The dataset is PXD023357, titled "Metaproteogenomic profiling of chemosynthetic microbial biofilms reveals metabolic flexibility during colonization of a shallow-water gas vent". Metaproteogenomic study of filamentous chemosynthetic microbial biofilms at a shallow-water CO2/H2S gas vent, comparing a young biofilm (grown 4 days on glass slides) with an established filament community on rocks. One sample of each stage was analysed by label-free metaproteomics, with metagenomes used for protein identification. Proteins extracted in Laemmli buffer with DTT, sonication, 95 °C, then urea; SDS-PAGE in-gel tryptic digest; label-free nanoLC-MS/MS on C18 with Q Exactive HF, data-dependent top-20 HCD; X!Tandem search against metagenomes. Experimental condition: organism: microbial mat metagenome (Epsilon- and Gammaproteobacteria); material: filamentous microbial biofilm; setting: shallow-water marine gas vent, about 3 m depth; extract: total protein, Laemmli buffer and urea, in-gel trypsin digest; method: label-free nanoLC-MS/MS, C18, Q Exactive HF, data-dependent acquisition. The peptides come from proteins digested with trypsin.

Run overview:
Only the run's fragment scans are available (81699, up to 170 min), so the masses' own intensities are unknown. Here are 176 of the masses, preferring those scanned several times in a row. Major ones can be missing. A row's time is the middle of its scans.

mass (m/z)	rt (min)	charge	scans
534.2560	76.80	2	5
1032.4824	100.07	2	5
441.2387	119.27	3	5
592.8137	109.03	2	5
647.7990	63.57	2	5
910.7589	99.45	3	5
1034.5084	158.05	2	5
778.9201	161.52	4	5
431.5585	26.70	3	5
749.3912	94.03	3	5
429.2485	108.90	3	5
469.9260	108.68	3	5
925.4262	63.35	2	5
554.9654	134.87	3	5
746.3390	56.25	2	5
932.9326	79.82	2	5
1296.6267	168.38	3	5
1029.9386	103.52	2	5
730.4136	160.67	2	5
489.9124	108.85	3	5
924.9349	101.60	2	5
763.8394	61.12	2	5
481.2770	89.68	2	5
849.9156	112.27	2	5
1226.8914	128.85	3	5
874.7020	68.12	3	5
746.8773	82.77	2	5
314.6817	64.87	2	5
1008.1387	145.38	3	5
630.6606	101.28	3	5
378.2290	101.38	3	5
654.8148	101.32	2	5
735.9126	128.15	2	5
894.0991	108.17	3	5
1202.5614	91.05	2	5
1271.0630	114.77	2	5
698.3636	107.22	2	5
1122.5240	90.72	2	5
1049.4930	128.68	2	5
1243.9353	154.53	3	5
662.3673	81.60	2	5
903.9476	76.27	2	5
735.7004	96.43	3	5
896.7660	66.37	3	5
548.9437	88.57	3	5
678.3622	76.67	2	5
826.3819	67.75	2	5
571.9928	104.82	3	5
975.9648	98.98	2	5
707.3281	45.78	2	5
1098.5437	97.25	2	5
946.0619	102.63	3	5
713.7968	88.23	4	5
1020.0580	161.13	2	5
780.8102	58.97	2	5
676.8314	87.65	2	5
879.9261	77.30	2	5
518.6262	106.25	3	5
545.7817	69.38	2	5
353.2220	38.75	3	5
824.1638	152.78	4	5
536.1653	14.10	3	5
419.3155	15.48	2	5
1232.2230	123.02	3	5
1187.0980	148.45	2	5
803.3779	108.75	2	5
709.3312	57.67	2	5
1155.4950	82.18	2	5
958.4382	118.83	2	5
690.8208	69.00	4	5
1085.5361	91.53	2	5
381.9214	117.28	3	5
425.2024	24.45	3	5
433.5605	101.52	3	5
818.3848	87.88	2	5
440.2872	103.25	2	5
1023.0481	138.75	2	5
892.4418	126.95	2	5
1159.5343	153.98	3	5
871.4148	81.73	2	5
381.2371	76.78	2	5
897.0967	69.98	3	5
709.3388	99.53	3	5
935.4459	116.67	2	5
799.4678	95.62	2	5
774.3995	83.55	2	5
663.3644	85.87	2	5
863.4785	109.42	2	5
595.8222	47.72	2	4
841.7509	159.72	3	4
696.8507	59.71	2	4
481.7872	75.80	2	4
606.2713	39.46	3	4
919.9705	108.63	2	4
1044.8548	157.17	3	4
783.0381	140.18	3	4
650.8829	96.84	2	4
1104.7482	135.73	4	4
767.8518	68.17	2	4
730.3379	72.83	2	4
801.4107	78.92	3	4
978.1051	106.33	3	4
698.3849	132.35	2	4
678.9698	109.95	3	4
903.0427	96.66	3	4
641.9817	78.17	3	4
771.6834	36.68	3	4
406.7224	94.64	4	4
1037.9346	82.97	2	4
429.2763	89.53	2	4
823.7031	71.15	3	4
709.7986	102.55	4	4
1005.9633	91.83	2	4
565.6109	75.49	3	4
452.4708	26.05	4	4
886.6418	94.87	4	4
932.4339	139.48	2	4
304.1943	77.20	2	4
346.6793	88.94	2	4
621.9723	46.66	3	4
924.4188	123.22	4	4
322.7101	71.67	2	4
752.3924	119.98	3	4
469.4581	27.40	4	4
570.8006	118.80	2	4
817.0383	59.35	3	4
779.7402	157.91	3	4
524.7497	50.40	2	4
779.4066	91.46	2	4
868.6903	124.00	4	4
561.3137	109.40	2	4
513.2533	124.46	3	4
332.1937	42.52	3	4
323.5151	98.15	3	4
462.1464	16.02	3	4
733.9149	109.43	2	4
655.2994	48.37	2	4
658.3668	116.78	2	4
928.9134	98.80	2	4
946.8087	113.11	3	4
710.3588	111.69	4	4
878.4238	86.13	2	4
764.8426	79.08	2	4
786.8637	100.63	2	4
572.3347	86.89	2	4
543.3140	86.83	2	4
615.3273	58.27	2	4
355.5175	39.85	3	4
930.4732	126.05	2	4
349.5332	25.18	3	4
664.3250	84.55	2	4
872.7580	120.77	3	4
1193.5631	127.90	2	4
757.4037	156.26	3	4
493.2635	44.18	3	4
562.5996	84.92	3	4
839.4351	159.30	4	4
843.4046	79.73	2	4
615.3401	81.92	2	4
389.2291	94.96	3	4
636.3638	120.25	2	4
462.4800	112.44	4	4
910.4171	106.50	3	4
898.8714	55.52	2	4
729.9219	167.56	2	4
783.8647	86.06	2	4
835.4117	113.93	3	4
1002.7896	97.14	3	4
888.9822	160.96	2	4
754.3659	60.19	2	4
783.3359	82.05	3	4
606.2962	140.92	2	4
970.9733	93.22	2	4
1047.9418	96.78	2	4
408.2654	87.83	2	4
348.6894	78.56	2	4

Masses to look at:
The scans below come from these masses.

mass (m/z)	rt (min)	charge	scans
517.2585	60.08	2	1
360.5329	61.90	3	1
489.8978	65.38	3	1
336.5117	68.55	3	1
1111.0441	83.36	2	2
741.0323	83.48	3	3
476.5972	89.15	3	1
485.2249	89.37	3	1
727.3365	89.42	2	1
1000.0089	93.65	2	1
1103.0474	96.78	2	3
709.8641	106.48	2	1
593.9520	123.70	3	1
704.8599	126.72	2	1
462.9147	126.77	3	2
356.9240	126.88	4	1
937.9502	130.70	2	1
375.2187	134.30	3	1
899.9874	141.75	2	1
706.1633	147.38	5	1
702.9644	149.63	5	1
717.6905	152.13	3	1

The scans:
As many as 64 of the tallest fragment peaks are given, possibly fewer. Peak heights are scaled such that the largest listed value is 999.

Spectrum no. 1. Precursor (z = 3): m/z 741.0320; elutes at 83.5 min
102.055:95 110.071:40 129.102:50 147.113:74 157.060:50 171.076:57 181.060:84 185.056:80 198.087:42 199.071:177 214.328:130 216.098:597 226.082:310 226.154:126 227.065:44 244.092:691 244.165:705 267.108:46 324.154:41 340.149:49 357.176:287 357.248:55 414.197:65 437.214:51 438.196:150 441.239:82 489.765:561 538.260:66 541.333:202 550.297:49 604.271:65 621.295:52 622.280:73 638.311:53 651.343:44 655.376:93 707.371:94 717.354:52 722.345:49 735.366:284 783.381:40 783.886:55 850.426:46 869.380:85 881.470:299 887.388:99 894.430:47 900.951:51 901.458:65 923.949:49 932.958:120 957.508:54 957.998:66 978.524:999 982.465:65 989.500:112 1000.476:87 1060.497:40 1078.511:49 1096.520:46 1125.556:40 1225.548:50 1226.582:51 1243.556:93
Peaks accounted for:
mz,ion
147.113,y1
244.165,y2
357.248,y3
541.333,y5
655.376,y6
881.470,y8
441.239,y8 2+
978.524,y9
489.765,y9 2+
1125.556,y10
783.381,y14 2+
932.958,y17 2+
989.500,y18 2+
244.092,b2
357.176,b3
414.197,b4
894.430,b8
1096.520,b10
1243.556,b11
622.280,b11 2+
129.102,y1-H2O
226.154,y2-H2O
923.949,y17-H2O 2+
226.082,b2-H2O
227.065,b2-NH3
340.149,b3-NH3
638.311,b6-H2O
1078.511,b10-H2O
1225.548,b11-H2O
216.098,a2
267.108,int EH
324.154,int PPE
437.214,int GIEH
438.196,int PPEN
102.055,immonium E
110.071,immonium H
783.886,y14 2+ M+1
Match: NELGIEHTTTM(+15.99)PPENPSLPK
Match probability: 99%

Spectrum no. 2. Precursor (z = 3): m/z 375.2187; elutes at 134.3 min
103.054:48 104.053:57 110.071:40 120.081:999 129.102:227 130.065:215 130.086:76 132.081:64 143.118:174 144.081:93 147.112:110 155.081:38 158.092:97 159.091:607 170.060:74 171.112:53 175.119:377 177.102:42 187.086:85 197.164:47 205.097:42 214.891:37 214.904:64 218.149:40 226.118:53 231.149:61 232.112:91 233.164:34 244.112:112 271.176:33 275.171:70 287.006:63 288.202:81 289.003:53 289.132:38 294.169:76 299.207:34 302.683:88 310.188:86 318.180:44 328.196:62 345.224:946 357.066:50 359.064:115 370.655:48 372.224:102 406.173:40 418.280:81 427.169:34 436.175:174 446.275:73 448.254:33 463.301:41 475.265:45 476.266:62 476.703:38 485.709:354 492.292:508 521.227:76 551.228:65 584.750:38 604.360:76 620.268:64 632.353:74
Peaks accounted for:
mz,ion
175.119,y1
288.202,y2
345.224,y3
492.292,y4
299.207,b3
446.275,b4
632.353,b5
475.265,b8 2+
158.092,y1-NH3
271.176,y2-NH3
328.196,y3-NH3
418.280,a4
604.360,a5
143.118,int LG-CO
171.112,int LG
177.102,int GF-CO
205.097,int GF
318.180,int LGF
120.081,immonium F
159.091,immonium W
Match: KLGFWFGIR
Match probability: 99%

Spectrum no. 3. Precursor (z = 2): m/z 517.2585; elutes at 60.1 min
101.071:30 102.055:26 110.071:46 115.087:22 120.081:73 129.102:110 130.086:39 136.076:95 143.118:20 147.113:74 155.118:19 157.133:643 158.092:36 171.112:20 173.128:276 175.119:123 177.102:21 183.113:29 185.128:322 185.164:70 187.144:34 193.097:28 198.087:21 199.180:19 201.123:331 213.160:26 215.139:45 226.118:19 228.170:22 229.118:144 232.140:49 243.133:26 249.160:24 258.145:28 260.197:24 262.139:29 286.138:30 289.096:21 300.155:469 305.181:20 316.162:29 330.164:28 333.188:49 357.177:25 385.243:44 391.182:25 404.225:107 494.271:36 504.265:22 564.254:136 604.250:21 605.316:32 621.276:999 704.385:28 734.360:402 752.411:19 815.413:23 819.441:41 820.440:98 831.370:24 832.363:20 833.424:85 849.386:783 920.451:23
Peaks accounted for:
mz,ion
175.119,y1
232.140,y2
333.188,y3
404.225,y4
564.254,y5
621.276,y6
734.360,y7
849.386,y8
185.128,b2
300.155,b3
158.092,y1-NH3
316.162,y3-NH3
604.250,y6-NH3
831.370,y8-H2O
832.363,y8-NH3
157.133,a2
143.118,int IG-CO
171.112,int IG
201.123,int LD-CO
229.118,int LD
286.138,int DIG
289.096,int GC(+57.02)A
Match: ALDIGC(+57.02)ATGR
Match probability: 50%
Close rivals: ALDLGC(+57.02)ATGR, 50%
I/L variants: identical fragment masses.

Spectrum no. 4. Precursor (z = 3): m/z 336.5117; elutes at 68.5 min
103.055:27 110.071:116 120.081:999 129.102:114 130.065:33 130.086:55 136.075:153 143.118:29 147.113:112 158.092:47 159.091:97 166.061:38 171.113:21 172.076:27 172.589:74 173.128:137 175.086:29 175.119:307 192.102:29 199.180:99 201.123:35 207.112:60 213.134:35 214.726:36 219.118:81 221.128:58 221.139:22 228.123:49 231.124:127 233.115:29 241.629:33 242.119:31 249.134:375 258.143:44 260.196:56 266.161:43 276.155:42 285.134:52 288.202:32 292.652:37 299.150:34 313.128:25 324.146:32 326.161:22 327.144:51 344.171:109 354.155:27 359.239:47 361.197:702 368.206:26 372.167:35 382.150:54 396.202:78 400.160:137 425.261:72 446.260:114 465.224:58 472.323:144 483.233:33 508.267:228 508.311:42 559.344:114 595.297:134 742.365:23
Peaks accounted for:
mz,ion
175.119,y1
361.197,y2
508.267,y3
595.297,y4
742.365,y5
266.161,b2
158.092,y1-NH3
344.171,y2-NH3
172.589,y2-NH3 2+
249.134,b2-NH3
396.202,b3-NH3
483.233,b4-NH3
241.629,b4-H2O 2+
242.119,b4-NH3 2+
285.134,int HF
354.155,int HFS-H2O
372.167,int HFS
110.071,immonium H
120.081,immonium F
159.091,immonium W
Match: KHFSFWR
Match probability: 99%

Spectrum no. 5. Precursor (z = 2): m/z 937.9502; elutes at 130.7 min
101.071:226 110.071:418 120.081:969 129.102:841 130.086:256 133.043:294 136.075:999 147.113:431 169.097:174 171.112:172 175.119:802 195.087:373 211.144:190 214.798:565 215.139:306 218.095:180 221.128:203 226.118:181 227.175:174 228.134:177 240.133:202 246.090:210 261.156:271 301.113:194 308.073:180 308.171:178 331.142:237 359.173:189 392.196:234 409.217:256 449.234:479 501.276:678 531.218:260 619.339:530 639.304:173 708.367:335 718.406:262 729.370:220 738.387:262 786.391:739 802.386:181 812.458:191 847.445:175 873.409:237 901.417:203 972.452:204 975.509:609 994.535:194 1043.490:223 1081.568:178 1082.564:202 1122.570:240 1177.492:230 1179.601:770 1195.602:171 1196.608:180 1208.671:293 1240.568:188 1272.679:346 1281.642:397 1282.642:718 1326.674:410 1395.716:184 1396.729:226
Peaks accounted for:
mz,ion
147.113,y1
261.156,y2
449.234,y4
619.339,y6
718.406,y7
847.445,y8
975.509,y10
1122.570,y11
1179.601,y12
1326.674,y13
129.102,y1-H2O
130.086,y1-NH3
531.218,b6-H2O
221.128,a2
301.113,int DGGA
120.081,immonium F
Match: FTDGGAFGFGAEVGISTNK
Match probability: 99%

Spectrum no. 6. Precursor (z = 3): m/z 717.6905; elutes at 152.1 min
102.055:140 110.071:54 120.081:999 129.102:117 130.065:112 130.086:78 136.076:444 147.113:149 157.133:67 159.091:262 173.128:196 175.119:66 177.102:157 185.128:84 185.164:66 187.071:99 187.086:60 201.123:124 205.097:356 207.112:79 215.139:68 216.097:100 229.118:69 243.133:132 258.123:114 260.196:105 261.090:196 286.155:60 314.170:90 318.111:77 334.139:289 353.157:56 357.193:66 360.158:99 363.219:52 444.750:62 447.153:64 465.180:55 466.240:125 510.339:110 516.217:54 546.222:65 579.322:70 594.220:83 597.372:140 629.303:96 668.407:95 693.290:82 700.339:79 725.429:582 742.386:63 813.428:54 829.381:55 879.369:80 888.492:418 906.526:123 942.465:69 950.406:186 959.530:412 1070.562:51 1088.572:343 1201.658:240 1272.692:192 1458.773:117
Peaks accounted for:
mz,ion
147.113,y1
260.196,y2
510.339,y4
597.372,y5
668.407,y6
725.429,y7
363.219,y7 2+
888.492,y8
444.750,y8 2+
959.530,y9
1088.572,y10
1201.658,y11
1272.692,y12
1458.773,y13
205.097,b2
334.139,b3
465.180,b4
594.220,b5
693.290,b6
879.369,b7
950.406,b8
129.102,y1-H2O
130.086,y1-NH3
1070.562,y10-H2O
187.086,b2-H2O
177.102,a2
157.133,int AL-CO
185.128,int AL
187.071,int GE
201.123,int EV-CO
215.139,int LE-CO
216.097,int GAS
229.118,int EV
243.133,int LE
258.123,int WA
261.090,int EM
286.155,int VW
314.170,int ALE
318.111,int GEM
353.157,int GASH
357.193,int VWA
360.158,int MEV
447.153,int GEME
102.055,immonium E
110.071,immonium H
120.081,immonium F
136.076,immonium Y
159.091,immonium W
Match: FGEMEVWALEAYGASHILK
Match probability: 99%

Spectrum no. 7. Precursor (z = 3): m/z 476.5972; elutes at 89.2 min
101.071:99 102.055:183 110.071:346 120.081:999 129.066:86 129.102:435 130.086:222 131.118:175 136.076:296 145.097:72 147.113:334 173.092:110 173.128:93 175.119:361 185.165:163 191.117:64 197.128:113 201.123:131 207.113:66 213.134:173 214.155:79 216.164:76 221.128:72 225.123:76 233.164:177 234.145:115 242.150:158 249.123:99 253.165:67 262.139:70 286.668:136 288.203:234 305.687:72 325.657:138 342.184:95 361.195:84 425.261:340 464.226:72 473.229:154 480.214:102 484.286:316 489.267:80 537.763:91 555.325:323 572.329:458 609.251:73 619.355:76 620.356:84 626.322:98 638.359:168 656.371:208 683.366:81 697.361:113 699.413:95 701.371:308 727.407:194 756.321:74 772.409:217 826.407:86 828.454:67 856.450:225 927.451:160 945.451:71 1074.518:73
Peaks accounted for:
mz,ion
175.119,y1
572.329,y4
286.668,y4 2+
701.371,y5
772.409,y6
656.371,b6
727.407,b7
856.450,b8
683.366,y5-H2O
342.184,y5-H2O 2+
638.359,b6-H2O
101.071,a1
699.413,a7
828.454,a8
102.055,immonium E
110.071,immonium H
120.081,immonium F
Match: QGKVKDAEHLFR
Match probability: 50%
Close rivals: other, 50%

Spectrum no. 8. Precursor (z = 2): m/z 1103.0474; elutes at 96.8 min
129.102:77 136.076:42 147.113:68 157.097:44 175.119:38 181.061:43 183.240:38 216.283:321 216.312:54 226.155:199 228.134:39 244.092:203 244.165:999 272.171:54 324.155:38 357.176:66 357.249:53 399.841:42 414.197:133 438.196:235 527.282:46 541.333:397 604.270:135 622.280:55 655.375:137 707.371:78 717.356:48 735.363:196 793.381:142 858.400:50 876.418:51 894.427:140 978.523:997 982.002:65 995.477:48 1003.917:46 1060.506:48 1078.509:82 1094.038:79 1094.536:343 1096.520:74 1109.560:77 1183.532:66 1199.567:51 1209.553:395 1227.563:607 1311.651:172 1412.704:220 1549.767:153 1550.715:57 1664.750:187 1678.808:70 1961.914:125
Compared with scan 1, the neutral mass is about 15.99 Da lighter. Shared peaks include that scan's b8, b10, y1, y2, y3, y5, y6 and y9. Moved by the same mass: that scan's b11 to 1227.563, y10 to 1109.560.
Peaks accounted for:
mz,ion
147.113,y1
244.165,y2
357.249,y3
541.333,y5
655.375,y6
978.523,y9
1109.560,y10
1311.651,y12
1412.704,y13
1549.767,y14
1678.808,y15
244.092,b2
357.176,b3
414.197,b4
527.282,b5
793.381,b7
894.427,b8
995.477,b9
1096.520,b10
1227.563,b11
1550.715,b14
1664.750,b15
1961.914,b18
129.102,y1-H2O
226.155,y2-H2O
876.418,b8-H2O
1078.509,b10-H2O
1209.553,b11-H2O
1199.567,a11
1094.038,parent-H2O 2+
1094.536,parent-NH3 2+
324.155,int PPE
438.196,int PPEN
622.280,int PPENPS
Match: NELGIEHTTTMPPENPSLPK
Match probability: 99%

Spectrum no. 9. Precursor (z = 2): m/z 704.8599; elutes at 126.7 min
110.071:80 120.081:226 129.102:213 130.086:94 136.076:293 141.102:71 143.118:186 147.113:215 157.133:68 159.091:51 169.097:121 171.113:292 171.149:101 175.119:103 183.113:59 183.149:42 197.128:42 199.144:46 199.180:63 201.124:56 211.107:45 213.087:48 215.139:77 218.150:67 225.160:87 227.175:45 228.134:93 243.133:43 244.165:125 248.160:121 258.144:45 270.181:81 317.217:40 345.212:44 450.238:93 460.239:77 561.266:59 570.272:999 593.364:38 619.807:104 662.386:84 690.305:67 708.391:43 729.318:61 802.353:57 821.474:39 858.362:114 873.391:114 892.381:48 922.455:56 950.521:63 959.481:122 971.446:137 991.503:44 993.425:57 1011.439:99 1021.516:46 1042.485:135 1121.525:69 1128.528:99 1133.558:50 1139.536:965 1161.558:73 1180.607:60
Peaks accounted for:
mz,ion
147.113,y1
248.160,y2
450.238,y4
729.318,y7
858.362,y8
971.446,y9
1042.485,y10
1139.536,y11
570.272,y11 2+
619.807,y12 2+
171.113,b2
270.181,b3
959.481,b10
1161.558,b12
129.102,y1-H2O
130.086,y1-NH3
1121.525,y11-H2O
561.266,y11-H2O 2+
662.386,b7-H2O
143.118,a2
1133.558,a12
141.102,int PA-CO
169.097,int PA
197.128,int VP
215.139,int IE-CO
243.133,int IE
Match: GLVPAIEAADAMTK, carrying a sodium ion in place of a proton (+21.982 Da) at an undetermined site
Match probability: 90%

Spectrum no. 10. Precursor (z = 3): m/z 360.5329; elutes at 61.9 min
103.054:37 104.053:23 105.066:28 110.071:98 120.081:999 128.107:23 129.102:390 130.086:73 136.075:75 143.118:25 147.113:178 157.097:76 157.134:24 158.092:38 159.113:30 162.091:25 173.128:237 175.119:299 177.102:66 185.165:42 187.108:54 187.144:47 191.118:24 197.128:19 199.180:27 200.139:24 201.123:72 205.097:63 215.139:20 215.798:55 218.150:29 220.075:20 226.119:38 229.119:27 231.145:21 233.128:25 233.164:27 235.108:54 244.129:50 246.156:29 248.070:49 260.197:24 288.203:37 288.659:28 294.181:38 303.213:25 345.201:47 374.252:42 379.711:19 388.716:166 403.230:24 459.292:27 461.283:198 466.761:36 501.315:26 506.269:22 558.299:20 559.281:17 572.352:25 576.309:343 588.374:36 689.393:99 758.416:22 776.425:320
Peaks accounted for:
mz,ion
175.119,y1
303.213,y2
374.252,y3
461.283,y4
231.145,y4 2+
576.309,y5
288.659,y5 2+
689.393,y6
345.201,y6 2+
776.425,y7
388.716,y7 2+
466.761,y9 2+
205.097,b2
158.092,y1-NH3
558.299,y5-H2O
559.281,y5-NH3
758.416,y7-H2O
379.711,y7-H2O 2+
177.102,a2
129.102,int GV-CO
157.097,int GV
159.113,int VS-CO
173.128,int SL-CO
187.108,int VS
200.139,int AK
201.123,int SL
226.119,int GVS-H2O
229.119,int LD
244.129,int GVS
120.081,immonium F
Match: FGVSLDSAKR
Match probability: 99%

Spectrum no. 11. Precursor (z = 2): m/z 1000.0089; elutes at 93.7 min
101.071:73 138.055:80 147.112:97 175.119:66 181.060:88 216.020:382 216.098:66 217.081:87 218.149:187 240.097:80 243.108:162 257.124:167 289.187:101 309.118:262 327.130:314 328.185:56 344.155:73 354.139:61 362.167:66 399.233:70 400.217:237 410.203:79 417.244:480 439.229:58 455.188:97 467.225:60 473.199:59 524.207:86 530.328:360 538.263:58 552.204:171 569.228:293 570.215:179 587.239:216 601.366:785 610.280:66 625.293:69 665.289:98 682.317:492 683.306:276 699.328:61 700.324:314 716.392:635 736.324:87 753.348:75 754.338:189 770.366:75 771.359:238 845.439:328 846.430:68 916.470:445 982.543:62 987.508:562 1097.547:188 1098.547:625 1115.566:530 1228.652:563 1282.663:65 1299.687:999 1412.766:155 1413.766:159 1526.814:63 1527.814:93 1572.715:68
Peaks accounted for:
mz,ion
147.112,y1
218.149,y2
289.187,y3
417.244,y4
530.328,y5
601.366,y6
716.392,y7
845.439,y8
916.470,y9
987.508,y10
1115.566,y11
1228.652,y12
1299.687,y13
1412.766,y14
1526.814,y15
217.081,b2
473.199,b4
587.239,b5
700.324,b6
771.359,b7
399.233,y4-H2O
400.217,y4-NH3
1097.547,y11-H2O
1098.547,y11-NH3
1282.663,y13-NH3
327.130,b3-H2O
455.188,b4-H2O
569.228,b5-H2O
570.215,b5-NH3
682.317,b6-H2O
753.348,b7-H2O
754.338,b7-NH3
216.098,int SQ
243.108,int QN
257.124,int QQ
344.155,int SQQ
101.071,immonium Q
1413.766,y14 M+1
1527.814,y15 M+1
Match: ESQQNIAIQAAEN(+0.98)AIQAAK
Match probability: 99%

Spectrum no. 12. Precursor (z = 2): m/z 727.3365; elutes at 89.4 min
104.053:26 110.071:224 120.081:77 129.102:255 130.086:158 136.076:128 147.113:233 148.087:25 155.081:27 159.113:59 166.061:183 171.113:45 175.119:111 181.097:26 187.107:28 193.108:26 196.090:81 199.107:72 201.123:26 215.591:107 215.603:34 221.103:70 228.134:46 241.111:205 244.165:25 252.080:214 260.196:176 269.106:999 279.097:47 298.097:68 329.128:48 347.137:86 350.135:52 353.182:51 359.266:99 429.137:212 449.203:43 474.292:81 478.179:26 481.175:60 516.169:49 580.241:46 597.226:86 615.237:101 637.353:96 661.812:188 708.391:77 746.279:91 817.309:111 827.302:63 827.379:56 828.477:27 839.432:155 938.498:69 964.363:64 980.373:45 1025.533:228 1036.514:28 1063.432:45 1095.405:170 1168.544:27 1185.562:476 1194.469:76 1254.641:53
Peaks accounted for:
mz,ion
147.113,y1
260.196,y2
359.266,y3
474.292,y4
637.353,y5
708.391,y6
839.432,y7
938.498,y8
1025.533,y9
1185.562,y10
661.812,y11 2+
269.106,b2
429.137,b3
516.169,b4
615.237,b5
746.279,b6
817.309,b7
980.373,b8
1095.405,b9
1194.469,b10
129.102,y1-H2O
130.086,y1-NH3
1168.544,y10-NH3
597.226,b5-H2O
241.111,a2
159.113,int SV-CO
187.107,int SV
279.097,int YD
298.097,int HC(+57.02)
329.128,int C(+57.02)SV-H2O
347.137,int C(+57.02)SV
350.135,int AYD
449.203,int AYDV
478.179,int C(+57.02)SVM
481.175,int MAYD
104.053,immonium M
110.071,immonium H
136.076,immonium Y
Match: MHC(+57.02)SVMAYDVIK
Match probability: 99%

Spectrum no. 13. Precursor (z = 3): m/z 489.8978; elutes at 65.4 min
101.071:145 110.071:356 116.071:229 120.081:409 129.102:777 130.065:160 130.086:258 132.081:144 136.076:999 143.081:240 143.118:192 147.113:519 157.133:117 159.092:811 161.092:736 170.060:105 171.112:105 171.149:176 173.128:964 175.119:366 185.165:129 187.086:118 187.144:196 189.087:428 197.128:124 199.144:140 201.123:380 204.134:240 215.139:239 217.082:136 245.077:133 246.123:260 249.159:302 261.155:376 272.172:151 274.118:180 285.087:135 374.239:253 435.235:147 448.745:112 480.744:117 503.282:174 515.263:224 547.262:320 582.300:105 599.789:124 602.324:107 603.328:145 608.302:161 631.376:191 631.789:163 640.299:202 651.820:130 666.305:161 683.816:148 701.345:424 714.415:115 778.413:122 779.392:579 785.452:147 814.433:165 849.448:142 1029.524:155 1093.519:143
Peaks accounted for: nothing assigned
Match: not identified

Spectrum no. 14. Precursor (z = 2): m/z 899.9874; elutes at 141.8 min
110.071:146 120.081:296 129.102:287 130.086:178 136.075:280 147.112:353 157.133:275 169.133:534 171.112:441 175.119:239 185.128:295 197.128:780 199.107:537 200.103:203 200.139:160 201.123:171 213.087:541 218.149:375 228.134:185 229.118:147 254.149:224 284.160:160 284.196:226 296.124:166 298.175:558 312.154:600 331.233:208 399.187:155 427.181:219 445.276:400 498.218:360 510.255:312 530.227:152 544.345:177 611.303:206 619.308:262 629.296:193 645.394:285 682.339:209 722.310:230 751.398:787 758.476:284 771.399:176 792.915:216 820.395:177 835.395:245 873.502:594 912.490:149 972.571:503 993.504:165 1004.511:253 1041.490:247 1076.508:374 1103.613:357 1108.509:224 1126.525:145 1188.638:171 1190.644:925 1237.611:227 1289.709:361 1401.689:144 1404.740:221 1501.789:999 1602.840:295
Peaks accounted for: nothing assigned
Match: no peptide assigned

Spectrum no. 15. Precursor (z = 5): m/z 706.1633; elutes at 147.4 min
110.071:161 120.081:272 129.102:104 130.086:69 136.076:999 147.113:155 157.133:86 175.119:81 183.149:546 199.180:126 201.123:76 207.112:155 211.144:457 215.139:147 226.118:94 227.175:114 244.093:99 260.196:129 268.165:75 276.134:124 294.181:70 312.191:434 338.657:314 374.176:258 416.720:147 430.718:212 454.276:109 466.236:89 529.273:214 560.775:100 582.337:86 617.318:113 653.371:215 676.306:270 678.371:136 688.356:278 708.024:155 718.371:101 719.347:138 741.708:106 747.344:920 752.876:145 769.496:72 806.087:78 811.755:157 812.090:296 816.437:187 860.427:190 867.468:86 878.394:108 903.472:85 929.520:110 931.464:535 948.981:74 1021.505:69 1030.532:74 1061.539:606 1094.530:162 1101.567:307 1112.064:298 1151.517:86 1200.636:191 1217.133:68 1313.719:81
Peaks accounted for:
mz,ion
147.113,y1
260.196,y2
454.276,y4
582.337,y5
653.371,y6
816.437,y7
929.520,y8
1101.567,y10
1200.636,y11
1313.719,y12
948.981,y17 2+
1061.539,y19 2+
708.024,y19 3+
1112.064,y20 2+
741.708,y20 3+
1217.133,y22 2+
811.755,y22 3+
529.273,b5
676.306,b6
338.657,b6 2+
747.344,b7
374.176,b7 2+
860.427,b8
430.718,b8 2+
931.464,b9
466.236,b9 2+
1094.530,b10
129.102,y1-H2O
130.086,y1-NH3
867.468,b9-CH4SO
1030.532,b10-CH4SO
719.347,a7
903.472,a9
183.149,int PI-CO
211.144,int PI
215.139,int IT
226.118,int PQ
294.181,int PIT-H2O
312.191,int PIT
110.071,immonium H
136.076,immonium Y
812.090,y22 3+ M+1
Match: RASVDM(+15.99)AIAYPITPQSEVMHLVGDIYAQGHIK
Match probability: 99%

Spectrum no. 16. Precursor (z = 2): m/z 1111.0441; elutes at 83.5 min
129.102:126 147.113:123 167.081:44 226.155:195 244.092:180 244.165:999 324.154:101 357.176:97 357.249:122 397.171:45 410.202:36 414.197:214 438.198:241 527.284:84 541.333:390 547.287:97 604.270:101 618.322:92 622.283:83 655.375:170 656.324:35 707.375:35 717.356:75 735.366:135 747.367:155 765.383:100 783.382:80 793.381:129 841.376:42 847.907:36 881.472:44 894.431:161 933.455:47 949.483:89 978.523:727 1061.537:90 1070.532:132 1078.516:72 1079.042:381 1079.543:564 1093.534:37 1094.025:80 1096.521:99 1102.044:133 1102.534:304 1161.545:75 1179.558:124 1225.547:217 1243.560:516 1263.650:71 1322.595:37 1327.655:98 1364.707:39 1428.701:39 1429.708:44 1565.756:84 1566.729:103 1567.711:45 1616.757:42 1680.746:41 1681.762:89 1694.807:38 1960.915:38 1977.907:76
Same neutral mass as scan 1, in a different charge state and at about the same time. Recurring here: that scan's y1, y2, y3, y5, y6, y8, y9 and y14 2+.
Peaks accounted for:
mz,ion
147.113,y1
244.165,y2
357.249,y3
541.333,y5
655.375,y6
881.472,y8
978.523,y9
1327.655,y12
1428.701,y13
1565.756,y14
783.382,y14 2+
1694.807,y15
847.907,y15 2+
244.092,b2
357.176,b3
414.197,b4
527.284,b5
656.324,b6
793.381,b7
894.431,b8
1096.521,b10
1243.560,b11
622.283,b11 2+
1680.746,b15
1977.907,b18
129.102,y1-H2O
226.155,y2-H2O
1263.650,y12-CH4SO
1364.707,y13-CH4SO
397.171,b4-NH3
1078.516,b10-H2O
1179.558,b11-CH4SO
1225.547,b11-H2O
1322.595,b12-H2O
1616.757,b15-CH4SO
765.383,a7
1079.042,parent-CH4SO 2+
1102.044,parent-H2O 2+
1102.534,parent-NH3 2+
324.154,int PPE
438.198,int PPEN
1079.543,parent-CH4SO 2+ M+1
1429.708,y13 M+1
Match: NELGIEHTTTM(+15.99)PPENPSLPK
Match probability: 99%

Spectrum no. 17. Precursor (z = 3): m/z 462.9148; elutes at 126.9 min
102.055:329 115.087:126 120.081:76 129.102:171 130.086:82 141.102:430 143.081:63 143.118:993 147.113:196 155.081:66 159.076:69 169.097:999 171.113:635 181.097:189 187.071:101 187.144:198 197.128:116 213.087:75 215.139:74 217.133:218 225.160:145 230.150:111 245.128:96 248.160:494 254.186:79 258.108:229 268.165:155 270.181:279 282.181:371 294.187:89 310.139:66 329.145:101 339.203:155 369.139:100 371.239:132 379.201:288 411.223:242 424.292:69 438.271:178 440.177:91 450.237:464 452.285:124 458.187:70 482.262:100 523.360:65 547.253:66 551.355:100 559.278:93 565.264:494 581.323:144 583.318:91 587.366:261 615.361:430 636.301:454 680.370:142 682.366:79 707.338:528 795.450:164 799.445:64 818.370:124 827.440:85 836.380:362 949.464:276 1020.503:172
Relative to scan 9, the neutral mass is about 21.98 Da lighter. Shared peaks include scan 9's b2, b3, y1, y2 and y4. Moved by the same mass, divided by the ion's charge: that scan's y7 to 707.338, y8 to 836.380, y9 to 949.464, y10 to 1020.503, y11 2+ to 559.278.
Peaks accounted for:
mz,ion
147.113,y1
248.160,y2
379.201,y3
450.237,y4
565.264,y5
636.301,y6
707.338,y7
836.380,y8
949.464,y9
1020.503,y10
559.278,y11 2+
171.113,b2
270.181,b3
438.271,b5
551.355,b6
129.102,y1-H2O
130.086,y1-NH3
230.150,y2-H2O
181.097,y3-H2O 2+
547.253,y5-H2O
310.139,y6-NH3 2+
818.370,y8-H2O
143.118,a2
523.360,a6
115.087,int AA-CO
141.102,int PA-CO
143.081,int AA
159.076,int AD-CO
169.097,int PA
187.071,int AD
197.128,int VP
258.108,int AAD
268.165,int VPA
282.181,int PAI
329.145,int AADA
411.223,int PAIE
482.262,int PAIEA
102.055,immonium E
Match: GLVPAIEAADAMTK
Match probability: 99%

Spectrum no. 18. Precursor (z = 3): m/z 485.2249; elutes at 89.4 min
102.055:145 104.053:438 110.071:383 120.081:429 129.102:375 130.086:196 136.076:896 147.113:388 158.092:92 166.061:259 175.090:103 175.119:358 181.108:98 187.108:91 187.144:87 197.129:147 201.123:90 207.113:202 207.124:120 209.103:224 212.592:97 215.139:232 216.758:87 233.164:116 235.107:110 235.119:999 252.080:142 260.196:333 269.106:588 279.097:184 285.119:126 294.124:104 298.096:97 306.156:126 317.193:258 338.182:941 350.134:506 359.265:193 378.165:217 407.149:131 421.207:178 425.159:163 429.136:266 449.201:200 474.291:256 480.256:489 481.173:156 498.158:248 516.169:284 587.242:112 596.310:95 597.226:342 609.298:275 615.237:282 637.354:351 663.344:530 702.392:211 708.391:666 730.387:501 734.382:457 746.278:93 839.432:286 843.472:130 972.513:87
The same neutral mass as scan 12, in a different charge state and at about the same time. Recurring here: that scan's b6, y1, y2, y3, y4, y5, y6 and y7.
Peaks accounted for:
mz,ion
147.113,y1
260.196,y2
359.265,y3
474.291,y4
637.354,y5
708.391,y6
839.432,y7
269.106,b2
429.136,b3
516.169,b4
615.237,b5
746.278,b6
129.102,y1-H2O
130.086,y1-NH3
498.158,b4-H2O
597.226,b5-H2O
587.242,a5
350.134,int AYD
378.165,int YDV
449.201,int AYDV
481.173,int MAYD
104.053,immonium M
110.071,immonium H
136.076,immonium Y
Match: MHC(+57.02)SVMAYDVIK
Match probability: 99%

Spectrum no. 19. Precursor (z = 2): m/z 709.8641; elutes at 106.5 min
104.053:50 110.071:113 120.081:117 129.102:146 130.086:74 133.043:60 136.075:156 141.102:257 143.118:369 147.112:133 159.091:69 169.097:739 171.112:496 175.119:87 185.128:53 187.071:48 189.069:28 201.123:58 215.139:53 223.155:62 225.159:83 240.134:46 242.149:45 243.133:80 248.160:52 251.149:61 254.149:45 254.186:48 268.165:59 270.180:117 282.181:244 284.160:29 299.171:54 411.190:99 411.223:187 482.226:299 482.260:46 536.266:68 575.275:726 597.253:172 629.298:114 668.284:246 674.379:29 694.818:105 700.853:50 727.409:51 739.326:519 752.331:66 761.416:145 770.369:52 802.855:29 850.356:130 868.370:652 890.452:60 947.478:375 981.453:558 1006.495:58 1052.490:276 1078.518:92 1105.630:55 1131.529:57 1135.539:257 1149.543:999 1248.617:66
Relative to scan 17, the neutral mass is about 31.99 Da heavier. The peaks in common include that scan's b2, b3, y1 and y2. Moved by the same mass: scan 17's y3 to 411.190, y4 to 482.226, y5 to 597.253, y6 to 668.284, y7 to 739.326.
Peaks accounted for:
mz,ion
147.112,y1
248.160,y2
411.190,y3
482.226,y4
597.253,y5
668.284,y6
739.326,y7
868.370,y8
981.453,y9
1052.490,y10
1149.543,y11
575.275,y11 2+
1248.617,y12
171.112,b2
270.180,b3
129.102,y1-H2O
130.086,y1-NH3
850.356,y8-H2O
1131.529,y11-H2O
143.118,a2
700.853,parent-H2O 2+
141.102,int PA-CO
169.097,int PA
185.128,int AI
187.071,int AD
215.139,int IE-CO
243.133,int IE
268.165,int VPA
282.181,int PAI
411.223,int PAIE
482.260,int PAIEA
104.053,immonium M
Match: GLVPAIEAADAM(+31.99)TK
Match probability: 90%

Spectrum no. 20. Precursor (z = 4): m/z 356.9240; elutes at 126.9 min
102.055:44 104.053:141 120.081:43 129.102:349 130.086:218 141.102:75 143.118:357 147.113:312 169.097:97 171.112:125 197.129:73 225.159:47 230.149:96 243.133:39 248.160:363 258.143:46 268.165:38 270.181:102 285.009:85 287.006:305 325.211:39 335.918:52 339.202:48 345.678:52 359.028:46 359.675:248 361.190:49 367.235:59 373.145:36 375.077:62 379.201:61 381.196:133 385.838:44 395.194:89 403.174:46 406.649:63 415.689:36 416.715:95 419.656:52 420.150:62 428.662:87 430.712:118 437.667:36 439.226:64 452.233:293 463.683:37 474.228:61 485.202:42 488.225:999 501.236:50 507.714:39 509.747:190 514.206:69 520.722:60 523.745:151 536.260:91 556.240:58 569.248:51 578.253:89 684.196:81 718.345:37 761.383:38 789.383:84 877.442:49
Compared with scan 17, the neutral mass is about 37.94 Da heavier. Shared peaks include that scan's b2, b3, y1, y2 and y3. Moved by the same mass, divided by the ion's charge: scan 17's y11 2+ to 578.253.
Peaks accounted for:
mz,ion
147.113,y1
248.160,y2
379.201,y3
437.667,y8 2+
578.253,y11 2+
171.112,b2
270.181,b3
367.235,b4
718.345,b7
789.383,b8
129.102,y1-H2O
130.086,y1-NH3
230.149,y2-H2O
361.190,y3-H2O
428.662,y8-H2O 2+
485.202,y9-H2O 2+
520.722,y10-H2O 2+
569.248,y11-H2O 2+
143.118,a2
761.383,a8
268.165,int VPA
104.053,immonium M
Match: GLVPAIEAADAMTK plus a calcium ion in place of two protons (+37.947 Da), site not determined
Match probability: 90%

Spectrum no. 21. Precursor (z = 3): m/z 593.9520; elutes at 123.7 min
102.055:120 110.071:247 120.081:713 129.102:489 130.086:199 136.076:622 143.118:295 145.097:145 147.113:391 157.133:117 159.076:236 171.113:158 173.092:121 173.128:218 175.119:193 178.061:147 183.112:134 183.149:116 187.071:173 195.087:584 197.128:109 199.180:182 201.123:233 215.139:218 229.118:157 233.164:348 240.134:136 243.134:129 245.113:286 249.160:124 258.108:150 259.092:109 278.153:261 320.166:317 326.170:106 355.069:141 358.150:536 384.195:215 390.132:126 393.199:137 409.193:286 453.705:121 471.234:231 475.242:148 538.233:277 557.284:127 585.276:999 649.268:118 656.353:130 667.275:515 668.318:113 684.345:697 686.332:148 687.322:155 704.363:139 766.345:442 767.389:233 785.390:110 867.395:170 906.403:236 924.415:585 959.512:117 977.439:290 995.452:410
Peaks accounted for:
mz,ion
147.113,y1
278.153,y2
409.193,y3
538.233,y4
667.275,y5
766.345,y6
867.395,y7
924.415,y8
995.452,y9
195.087,b2
358.150,b3
471.234,b4
585.276,b5
684.345,b6
785.390,b7
393.199,b7 2+
557.284,b11 2+
686.332,b13 2+
129.102,y1-H2O
130.086,y1-NH3
649.268,y5-H2O
906.403,y8-H2O
453.705,y8-H2O 2+
977.439,y9-H2O
767.389,b7-H2O
384.195,b7-H2O 2+
656.353,a6
145.097,int TA-CO
159.076,int GT
173.092,int TA
173.128,int VT-CO
183.112,int VT-H2O
201.123,int VT
229.118,int VE
259.092,int EE
390.132,int EEM
102.055,immonium E
110.071,immonium H
136.076,immonium Y
Match: GHYLNVTAGTVEEMMK
Match probability: 99%

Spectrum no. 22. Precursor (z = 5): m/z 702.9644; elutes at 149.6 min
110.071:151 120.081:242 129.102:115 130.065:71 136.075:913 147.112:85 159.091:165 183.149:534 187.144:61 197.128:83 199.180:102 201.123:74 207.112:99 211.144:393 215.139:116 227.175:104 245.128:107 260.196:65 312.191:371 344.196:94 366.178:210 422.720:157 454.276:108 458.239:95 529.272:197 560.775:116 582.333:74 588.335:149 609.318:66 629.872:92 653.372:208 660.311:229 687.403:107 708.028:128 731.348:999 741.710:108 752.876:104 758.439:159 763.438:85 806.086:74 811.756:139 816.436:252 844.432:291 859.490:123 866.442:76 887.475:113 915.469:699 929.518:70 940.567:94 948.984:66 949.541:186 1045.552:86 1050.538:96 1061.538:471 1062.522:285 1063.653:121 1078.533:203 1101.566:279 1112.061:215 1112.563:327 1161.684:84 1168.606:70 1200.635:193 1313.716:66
Relative to scan 15, this peptide measures about 15.99 Da lighter. The peaks in common include that scan's y11, y12, y17 2+, y19 2+, y19 3+, y20 2+, y20 3+ and y22 3+. Shifted by that mass, divided by the ion's charge: scan 15's b6 to 660.311, b7 to 731.348, b7 2+ to 366.178, b8 to 844.432, b8 2+ to 422.720.
Peaks accounted for:
mz,ion
147.112,y1
260.196,y2
454.276,y4
582.333,y5
653.372,y6
816.436,y7
929.518,y8
1101.566,y10
1200.635,y11
1313.716,y12
948.984,y17 2+
1061.538,y19 2+
708.028,y19 3+
1112.061,y20 2+
741.710,y20 3+
1168.606,y21 2+
811.756,y22 3+
529.272,b5
660.311,b6
731.348,b7
366.178,b7 2+
844.432,b8
422.720,b8 2+
915.469,b9
458.239,b9 2+
1078.533,b10
129.102,y1-H2O
887.475,a9
1050.538,a10
183.149,int PI-CO
187.144,int IT-CO
197.128,int IT-H2O
211.144,int PI
215.139,int IT
312.191,int PIT
110.071,immonium H
136.075,immonium Y
1112.563,y20 2+ M+1
Match: RASVDMAIAYPITPQSEVMHLVGDIYAQGHIK
Match probability: 99%

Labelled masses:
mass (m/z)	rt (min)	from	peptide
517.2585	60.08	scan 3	ALDIGC(+57.02)ATGR (I or L uncertain)
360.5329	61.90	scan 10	FGVSLDSAKR
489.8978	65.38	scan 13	not assigned
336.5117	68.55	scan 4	KHFSFWR
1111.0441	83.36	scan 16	NELGIEHTTTM(+15.99)PPENPSLPK
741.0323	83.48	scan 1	NELGIEHTTTM(+15.99)PPENPSLPK
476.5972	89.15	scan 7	QGKVKDAEHLFR (uncertain)
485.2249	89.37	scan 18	MHC(+57.02)SVMAYDVIK
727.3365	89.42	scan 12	MHC(+57.02)SVMAYDVIK
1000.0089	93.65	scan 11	ESQQNIAIQAAEN(+0.98)AIQAAK
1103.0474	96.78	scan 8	NELGIEHTTTMPPENPSLPK
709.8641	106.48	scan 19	GLVPAIEAADAM(+31.99)TK
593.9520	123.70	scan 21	GHYLNVTAGTVEEMMK
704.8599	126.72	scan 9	GLVPAIEAADAMTK with a sodium ion in place of a proton (+21.982 Da) (unlocalised)
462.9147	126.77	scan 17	GLVPAIEAADAMTK
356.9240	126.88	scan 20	GLVPAIEAADAMTK with a calcium ion in place of two protons (+37.947 Da) (unlocalised)
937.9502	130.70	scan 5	FTDGGAFGFGAEVGISTNK
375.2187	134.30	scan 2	KLGFWFGIR
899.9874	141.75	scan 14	not assigned
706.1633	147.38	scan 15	RASVDM(+15.99)AIAYPITPQSEVMHLVGDIYAQGHIK
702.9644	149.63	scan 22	RASVDMAIAYPITPQSEVMHLVGDIYAQGHIK
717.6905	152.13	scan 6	FGEMEVWALEAYGASHILK